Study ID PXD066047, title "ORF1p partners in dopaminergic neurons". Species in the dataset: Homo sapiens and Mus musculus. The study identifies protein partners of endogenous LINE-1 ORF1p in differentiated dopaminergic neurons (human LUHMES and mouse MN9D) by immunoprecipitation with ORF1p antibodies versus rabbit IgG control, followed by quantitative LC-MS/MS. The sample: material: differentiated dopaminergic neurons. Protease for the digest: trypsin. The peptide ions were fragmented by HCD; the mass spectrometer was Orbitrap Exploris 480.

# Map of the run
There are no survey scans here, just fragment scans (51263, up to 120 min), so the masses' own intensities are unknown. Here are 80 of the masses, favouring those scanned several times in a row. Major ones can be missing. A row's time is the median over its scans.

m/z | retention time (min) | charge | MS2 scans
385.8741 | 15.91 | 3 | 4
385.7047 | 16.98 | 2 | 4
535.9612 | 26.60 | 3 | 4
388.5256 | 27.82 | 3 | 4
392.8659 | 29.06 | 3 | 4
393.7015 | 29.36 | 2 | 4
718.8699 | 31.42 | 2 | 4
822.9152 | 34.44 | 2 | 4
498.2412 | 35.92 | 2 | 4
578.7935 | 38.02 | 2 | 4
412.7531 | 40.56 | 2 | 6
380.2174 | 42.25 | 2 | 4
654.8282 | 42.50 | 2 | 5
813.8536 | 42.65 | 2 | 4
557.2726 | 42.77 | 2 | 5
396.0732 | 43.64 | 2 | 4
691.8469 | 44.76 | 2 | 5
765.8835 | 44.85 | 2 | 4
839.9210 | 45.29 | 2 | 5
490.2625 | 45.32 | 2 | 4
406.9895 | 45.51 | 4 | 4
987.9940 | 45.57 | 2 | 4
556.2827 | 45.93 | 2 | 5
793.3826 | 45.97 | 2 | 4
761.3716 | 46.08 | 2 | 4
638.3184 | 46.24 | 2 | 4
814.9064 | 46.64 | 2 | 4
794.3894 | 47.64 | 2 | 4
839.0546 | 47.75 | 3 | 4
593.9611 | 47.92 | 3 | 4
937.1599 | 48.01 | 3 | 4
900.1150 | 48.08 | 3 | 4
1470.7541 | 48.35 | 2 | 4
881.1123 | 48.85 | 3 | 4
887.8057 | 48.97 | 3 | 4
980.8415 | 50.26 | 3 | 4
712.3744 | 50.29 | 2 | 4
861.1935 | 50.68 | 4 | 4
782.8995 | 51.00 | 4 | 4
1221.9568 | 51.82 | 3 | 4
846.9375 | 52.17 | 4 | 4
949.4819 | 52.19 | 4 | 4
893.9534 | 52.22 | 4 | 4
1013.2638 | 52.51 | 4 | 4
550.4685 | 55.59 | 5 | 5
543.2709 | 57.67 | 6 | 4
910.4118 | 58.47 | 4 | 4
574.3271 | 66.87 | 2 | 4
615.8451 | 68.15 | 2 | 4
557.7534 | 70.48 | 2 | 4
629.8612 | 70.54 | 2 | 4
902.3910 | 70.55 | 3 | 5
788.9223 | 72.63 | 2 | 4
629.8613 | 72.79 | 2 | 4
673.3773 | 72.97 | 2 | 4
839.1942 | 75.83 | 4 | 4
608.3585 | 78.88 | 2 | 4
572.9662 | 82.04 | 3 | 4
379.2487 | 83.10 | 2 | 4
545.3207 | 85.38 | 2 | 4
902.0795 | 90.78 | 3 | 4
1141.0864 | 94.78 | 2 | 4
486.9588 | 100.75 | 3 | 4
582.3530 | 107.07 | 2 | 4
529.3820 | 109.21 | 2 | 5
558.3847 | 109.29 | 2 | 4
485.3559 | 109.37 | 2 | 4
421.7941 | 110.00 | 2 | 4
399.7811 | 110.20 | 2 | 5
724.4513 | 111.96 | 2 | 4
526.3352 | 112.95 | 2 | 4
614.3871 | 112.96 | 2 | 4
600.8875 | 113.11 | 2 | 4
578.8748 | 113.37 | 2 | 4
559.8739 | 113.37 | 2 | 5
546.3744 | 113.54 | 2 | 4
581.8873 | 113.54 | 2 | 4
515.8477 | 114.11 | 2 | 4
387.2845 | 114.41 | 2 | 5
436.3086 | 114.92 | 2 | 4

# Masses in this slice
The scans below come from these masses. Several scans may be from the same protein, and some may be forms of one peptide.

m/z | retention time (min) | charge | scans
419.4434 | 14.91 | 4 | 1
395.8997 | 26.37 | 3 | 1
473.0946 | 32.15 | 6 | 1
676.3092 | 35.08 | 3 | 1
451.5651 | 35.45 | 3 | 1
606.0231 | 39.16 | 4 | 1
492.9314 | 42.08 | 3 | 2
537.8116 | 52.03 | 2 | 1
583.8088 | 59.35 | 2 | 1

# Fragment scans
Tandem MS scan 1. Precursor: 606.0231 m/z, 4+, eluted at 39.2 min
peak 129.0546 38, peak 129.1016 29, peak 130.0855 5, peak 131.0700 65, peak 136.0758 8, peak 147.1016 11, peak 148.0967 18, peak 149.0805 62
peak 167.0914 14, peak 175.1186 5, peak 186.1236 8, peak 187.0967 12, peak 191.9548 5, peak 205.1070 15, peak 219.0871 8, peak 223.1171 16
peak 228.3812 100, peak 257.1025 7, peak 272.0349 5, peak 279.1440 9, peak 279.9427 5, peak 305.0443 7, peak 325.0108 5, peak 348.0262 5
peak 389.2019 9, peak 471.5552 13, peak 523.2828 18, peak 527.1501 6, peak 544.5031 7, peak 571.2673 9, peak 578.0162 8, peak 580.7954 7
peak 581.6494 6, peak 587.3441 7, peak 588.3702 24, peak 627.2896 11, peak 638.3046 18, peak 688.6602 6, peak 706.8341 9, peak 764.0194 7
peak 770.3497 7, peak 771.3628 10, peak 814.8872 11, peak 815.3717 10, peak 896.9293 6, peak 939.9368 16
Top candidate: [Acetyl]-ADEGKSYSEHDDERVNFPQR (confidence 90%)
Source protein: Nuclear RNA export factor 1 (NXF1, Q9UBU9)
What each peak is:
  136.08 immonium Y
  175.12 y1
  471.56 y11^3
  523.28 y8^2
  580.80 y9^2
  638.30 y10^2
  688.66 y17^3
  706.83 y11^2
  771.36 y12^2
  814.89 y13^2
  939.94 y15^2

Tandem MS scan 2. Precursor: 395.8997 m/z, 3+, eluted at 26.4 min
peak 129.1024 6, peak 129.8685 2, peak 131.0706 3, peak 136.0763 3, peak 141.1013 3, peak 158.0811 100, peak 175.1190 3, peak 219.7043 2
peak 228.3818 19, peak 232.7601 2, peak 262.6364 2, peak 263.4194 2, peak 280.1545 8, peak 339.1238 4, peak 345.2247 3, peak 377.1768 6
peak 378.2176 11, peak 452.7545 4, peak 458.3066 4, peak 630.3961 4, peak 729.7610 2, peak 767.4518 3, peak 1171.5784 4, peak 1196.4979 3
Top candidate: APLHHATLLGR (confidence 90%)
Source protein: Arf-GAP with coiled-coil, ANK repeat and PH domain-containing protein 3 (ACAP3, Q96P50)
What each peak is:
  141.10 a2
  175.12 y1
  345.22 y3
  452.75 y8^2
  458.31 y4
  630.40 y6
  767.45 y7

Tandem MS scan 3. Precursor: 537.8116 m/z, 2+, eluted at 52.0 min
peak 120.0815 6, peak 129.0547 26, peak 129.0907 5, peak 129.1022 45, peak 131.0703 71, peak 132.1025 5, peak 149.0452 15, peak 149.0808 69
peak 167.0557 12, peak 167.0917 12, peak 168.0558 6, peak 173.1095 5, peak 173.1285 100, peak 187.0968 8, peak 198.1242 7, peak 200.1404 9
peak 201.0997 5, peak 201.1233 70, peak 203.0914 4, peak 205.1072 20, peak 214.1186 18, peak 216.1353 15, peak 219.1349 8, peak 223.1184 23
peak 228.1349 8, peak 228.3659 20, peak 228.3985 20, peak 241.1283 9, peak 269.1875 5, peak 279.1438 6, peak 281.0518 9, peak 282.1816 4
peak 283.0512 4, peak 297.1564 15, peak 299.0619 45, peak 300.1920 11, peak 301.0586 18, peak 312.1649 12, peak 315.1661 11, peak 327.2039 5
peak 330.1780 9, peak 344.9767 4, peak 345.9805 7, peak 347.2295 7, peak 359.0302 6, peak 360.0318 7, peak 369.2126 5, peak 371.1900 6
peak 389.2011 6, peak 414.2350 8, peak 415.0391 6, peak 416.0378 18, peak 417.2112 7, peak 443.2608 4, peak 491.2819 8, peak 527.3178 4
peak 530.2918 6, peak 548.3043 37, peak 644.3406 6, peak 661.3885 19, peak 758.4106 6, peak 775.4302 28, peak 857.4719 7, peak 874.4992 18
Top candidate: SLVNLGGSKSI (confidence 99%)
Source protein: Keratin, type II cytoskeletal 1 (KRT1, P04264) (or a close relative), a common contaminant
What each peak is:
  132.10 y1
  173.13 a2
  201.12 b2
  219.13 y2
  228.13 LGG internal
  282.18 b3-18
  300.19 b3
  315.17 LGGS internal
  327.20 LVN internal
  330.18 GGSK internal
  347.23 y3
  414.24 b4
  491.28 y5
  527.32 b5
  530.29 y6-18
  548.30 y6
  661.39 y7
  758.41 y8-17
  775.43 y8
  857.47 y9-17
  874.50 y9

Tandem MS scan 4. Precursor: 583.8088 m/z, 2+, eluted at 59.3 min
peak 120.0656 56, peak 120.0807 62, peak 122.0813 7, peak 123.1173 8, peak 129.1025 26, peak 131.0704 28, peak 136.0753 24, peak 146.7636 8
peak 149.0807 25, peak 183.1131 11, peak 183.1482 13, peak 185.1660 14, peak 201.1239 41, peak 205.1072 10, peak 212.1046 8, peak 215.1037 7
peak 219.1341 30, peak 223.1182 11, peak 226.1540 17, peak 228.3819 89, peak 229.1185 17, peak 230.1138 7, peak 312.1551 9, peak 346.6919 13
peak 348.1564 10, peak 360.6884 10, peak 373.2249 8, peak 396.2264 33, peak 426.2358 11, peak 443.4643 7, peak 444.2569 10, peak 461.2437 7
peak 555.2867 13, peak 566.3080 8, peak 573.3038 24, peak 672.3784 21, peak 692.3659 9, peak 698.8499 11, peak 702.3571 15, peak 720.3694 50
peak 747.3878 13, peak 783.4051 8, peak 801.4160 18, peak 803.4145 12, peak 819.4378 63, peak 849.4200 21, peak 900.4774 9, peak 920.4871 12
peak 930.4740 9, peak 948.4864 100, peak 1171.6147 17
Top candidate: FPKAEFVEVT (confidence 99%)
Source protein: Albumin (ALB, P02769, Bos taurus), a common contaminant
What each peak is:
  120.07 y1
  120.08 immonium F
  201.12 y2-18
  219.13 y2
  226.15 PK internal
  229.12 VE internal
  348.16 AEF internal
  360.69 b6^2
  373.22 b3
  426.24 PKAE internal
  444.26 b4
  555.29 b5-18
  573.30 b5
  702.36 b6-18
  720.37 b6
  801.42 b7-18
  819.44 b7
  920.49 a8
  930.47 b8-18
  948.49 b8

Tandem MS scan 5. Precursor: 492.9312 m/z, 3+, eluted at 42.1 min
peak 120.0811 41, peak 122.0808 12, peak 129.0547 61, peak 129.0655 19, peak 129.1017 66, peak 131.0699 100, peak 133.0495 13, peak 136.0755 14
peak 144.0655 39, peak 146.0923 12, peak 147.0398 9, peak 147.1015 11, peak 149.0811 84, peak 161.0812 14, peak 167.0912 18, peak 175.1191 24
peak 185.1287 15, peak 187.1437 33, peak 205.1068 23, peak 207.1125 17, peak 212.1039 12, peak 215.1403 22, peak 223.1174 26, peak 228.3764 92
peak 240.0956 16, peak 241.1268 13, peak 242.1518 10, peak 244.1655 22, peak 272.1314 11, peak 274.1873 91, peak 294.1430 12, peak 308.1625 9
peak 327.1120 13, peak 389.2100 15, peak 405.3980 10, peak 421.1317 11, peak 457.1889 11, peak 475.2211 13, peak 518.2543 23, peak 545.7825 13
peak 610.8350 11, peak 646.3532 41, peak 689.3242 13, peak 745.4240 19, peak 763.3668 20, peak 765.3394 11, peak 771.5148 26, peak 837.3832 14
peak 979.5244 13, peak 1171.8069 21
Top candidate: QQLQSFVKEDVR (confidence 99%)
Source protein: Arf-GAP with coiled-coil, ANK repeat and PH domain-containing protein 3 (ACAP3, Q96P50)
What each peak is:
  120.08 immonium F
  175.12 y1
  240.10 b2-17
  274.19 y2
  389.21 y3
  518.25 y4
  545.78 y9-17^2
  610.84 y10^2
  646.35 y5
  745.42 y6
  979.52 y8

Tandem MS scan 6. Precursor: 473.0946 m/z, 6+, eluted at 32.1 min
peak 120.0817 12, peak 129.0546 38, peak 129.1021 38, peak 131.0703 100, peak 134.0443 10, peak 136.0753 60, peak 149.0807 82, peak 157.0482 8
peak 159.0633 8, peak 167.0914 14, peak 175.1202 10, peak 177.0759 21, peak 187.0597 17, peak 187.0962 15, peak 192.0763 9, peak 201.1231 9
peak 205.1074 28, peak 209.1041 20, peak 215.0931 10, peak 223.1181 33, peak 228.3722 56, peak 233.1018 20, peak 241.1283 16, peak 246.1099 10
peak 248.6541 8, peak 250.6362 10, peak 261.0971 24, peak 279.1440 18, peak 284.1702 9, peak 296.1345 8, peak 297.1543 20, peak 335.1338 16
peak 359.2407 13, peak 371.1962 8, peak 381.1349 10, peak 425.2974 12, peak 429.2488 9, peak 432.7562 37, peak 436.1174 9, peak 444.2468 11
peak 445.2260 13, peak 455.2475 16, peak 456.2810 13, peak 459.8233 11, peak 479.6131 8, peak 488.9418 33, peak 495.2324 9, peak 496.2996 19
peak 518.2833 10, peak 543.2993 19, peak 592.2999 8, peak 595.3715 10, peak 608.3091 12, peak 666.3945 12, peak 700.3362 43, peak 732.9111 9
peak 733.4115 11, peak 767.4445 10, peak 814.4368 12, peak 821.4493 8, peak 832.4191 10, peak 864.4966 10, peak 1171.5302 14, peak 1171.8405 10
Top candidate: AHSAQIAKPIRPGHYPASSPTAVHAIR (confidence 99%)
Source protein: Kinesin heavy chain isoform 5C (KIF5C, O60282)
What each peak is:
  136.08 immonium Y
  175.12 y1
  209.10 b2
  246.11 ASS internal
  248.65 y4^2
  296.13 b3
  359.24 y3
  432.76 y8^2
  444.25 b9-17^2
  488.94 b14^3
  495.23 b5
  496.30 y4
  543.30 b15^3
  595.37 y5
  608.31 b6
  666.39 y6
  732.91 b14^2
  733.41 b14^2+i
  767.44 y7
  814.44 b15^2
  864.50 y8

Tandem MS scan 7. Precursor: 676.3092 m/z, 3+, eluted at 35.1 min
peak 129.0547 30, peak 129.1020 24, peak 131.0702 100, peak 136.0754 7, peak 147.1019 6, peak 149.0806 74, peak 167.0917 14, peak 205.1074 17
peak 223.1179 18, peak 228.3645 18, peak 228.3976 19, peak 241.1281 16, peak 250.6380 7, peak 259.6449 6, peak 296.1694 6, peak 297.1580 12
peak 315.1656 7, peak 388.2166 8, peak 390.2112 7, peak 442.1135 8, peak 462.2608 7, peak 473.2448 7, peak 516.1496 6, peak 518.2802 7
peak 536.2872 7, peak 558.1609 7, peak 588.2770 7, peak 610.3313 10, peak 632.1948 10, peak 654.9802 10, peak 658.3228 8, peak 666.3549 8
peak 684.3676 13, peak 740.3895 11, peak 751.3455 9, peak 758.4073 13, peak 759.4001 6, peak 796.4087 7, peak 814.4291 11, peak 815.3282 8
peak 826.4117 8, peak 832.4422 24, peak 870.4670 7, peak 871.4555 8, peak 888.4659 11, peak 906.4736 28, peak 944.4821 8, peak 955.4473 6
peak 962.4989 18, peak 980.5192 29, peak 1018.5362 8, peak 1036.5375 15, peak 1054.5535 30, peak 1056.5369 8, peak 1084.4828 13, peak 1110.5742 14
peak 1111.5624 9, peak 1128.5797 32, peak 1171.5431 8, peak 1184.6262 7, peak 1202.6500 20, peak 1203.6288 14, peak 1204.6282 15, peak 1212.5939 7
Top candidate: [Acetyl]-SNPRSLEEEKYDM[Oxidation]SGAR (confidence 90%)
Source protein: Caspase-14 (CASP14, P31944), a common contaminant
What each peak is:
  136.08 immonium Y
  390.21 y4
  473.24 y5-64
  588.28 y6-64
  654.98 parent-64^3
  815.33 y7
  826.41 b7
  955.45 b8
  1084.48 b9
  1212.59 b10

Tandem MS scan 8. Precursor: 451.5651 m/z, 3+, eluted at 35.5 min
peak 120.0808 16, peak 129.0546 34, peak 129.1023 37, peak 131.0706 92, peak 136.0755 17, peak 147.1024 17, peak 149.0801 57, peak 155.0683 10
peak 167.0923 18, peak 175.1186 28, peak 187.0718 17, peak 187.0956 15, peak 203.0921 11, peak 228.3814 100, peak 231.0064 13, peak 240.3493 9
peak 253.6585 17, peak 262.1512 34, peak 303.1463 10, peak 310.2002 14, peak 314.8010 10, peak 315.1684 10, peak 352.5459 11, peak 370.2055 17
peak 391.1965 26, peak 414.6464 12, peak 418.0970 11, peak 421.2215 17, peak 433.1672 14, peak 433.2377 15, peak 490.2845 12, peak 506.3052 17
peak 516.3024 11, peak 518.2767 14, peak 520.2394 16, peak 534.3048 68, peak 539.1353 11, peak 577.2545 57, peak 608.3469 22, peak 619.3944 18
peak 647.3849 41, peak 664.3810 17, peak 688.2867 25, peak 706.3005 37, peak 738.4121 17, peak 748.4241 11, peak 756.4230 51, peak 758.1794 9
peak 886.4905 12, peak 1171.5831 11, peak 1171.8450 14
Top candidate: YRTLLEGEESR (confidence 99%)
Source protein: Keratin, type II cytoskeletal 1 (KRT1, P04264) (or a close relative), a common contaminant
What each peak is:
  136.08 immonium Y
  175.12 y1
  187.10 y3-18^2
  262.15 y2
  303.15 b2-17
  391.20 y3
  421.22 b3
  506.31 a4
  516.30 b4-18
  520.24 y4
  534.30 b4
  577.25 y5
  619.39 a5
  647.38 b5
  688.29 y6-18
  706.30 y6

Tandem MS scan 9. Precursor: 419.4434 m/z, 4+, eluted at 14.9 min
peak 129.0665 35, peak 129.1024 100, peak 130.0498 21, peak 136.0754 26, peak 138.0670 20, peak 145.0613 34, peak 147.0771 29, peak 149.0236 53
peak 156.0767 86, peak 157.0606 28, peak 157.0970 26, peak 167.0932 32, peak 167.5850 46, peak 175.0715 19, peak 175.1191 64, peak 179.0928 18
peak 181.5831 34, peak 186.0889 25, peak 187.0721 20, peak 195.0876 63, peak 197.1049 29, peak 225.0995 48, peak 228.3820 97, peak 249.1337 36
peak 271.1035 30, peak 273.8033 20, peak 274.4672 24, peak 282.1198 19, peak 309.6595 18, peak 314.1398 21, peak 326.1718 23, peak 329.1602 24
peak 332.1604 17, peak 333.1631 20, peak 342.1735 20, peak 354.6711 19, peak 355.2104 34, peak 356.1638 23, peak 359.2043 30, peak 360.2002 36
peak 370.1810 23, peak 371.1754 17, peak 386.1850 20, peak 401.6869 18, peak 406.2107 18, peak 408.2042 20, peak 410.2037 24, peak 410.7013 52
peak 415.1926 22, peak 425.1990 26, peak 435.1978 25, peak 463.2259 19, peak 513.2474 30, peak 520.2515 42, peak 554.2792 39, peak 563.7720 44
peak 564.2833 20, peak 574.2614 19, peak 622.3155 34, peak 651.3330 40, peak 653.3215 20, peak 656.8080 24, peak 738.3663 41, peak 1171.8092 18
Top candidate: HSHGETGNRHSDSPR selected as M+1 (confidence 85%); else anything else (confidence 15%)
Source protein: ATP-dependent RNA helicase DDX42 (DDX42, Q86XP3)
What each peak is:
  175.12 y1
  181.58 b3^2
  197.10 a2
  225.10 b2
  359.20 y3
  513.25 y9^2
  563.77 y10^2
  656.81 y12^2

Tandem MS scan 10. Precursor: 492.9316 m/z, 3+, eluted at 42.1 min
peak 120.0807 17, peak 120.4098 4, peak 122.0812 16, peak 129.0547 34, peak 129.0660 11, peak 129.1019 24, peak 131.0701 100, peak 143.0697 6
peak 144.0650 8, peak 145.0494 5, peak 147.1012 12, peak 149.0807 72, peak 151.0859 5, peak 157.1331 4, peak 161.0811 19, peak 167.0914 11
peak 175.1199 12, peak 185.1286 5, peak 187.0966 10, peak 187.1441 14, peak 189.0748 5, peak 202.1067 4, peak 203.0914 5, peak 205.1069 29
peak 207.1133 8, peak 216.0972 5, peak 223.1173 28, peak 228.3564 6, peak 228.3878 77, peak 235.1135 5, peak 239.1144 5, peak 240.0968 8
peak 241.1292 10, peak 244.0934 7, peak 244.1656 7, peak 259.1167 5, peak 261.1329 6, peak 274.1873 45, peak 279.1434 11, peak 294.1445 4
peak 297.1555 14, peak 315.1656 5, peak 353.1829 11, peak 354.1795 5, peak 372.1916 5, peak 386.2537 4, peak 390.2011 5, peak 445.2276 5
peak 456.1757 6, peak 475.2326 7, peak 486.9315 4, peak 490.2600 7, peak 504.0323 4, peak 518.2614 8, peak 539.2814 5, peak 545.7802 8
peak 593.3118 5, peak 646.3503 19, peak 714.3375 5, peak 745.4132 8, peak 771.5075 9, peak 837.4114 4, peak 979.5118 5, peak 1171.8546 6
The same precursor as scan 5 and at about the same time. Shared peaks include scan 5's y1, y2, y4, y5, y6 and y8.
Top candidate: QQLQSFVKEDVR (confidence 99%)
Source protein: Arf-GAP with coiled-coil, ANK repeat and PH domain-containing protein 3 (ACAP3, Q96P50)
What each peak is:
  120.08 immonium F
  175.12 y1
  239.11 b2-18
  240.10 b2-17
  274.19 y2
  315.17 y5-17^2
  353.18 b3-17
  372.19 y3-17
  486.93 parent-18^3
  490.26 y8^2
  518.26 y4
  545.78 y9-17^2
  646.35 y5
  745.41 y6
  979.51 y8

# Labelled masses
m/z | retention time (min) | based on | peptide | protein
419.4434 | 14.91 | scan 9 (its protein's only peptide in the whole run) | HSHGETGNRHSDSPR selected as M+1 | DDX42 (rests on one peptide)
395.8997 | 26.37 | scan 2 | APLHHATLLGR | ACAP3
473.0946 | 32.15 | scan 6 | AHSAQIAKPIRPGHYPASSPTAVHAIR | KIF5C
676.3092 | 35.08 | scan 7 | [Acetyl]-SNPRSLEEEKYDM[Oxidation]SGAR | CASP14, a contaminant
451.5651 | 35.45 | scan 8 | YRTLLEGEESR | KRT1 (or a close relative), a contaminant
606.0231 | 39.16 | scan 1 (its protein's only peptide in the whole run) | [Acetyl]-ADEGKSYSEHDDERVNFPQR | NXF1 (rests on one peptide)
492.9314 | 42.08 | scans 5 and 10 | QQLQSFVKEDVR | ACAP3
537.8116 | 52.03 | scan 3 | SLVNLGGSKSI | KRT1 (or a close relative), a contaminant
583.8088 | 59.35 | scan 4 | FPKAEFVEVT | ALB of Bos taurus, a contaminant

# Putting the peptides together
- Scans 2, 5 and 10: 2 peptides of Arf-GAP with coiled-coil, ANK repeat and PH domain-containing protein 3 (ACAP3, Q96P50). These scans cover residues 105-116 and 738-748 of its 834 residues.
- Scans 3 and 8: 2 peptides of Keratin, type II cytoskeletal 1 (KRT1, P04264), a common contaminant. These scans cover residues 66-76 and 482-492 of its 644 residues.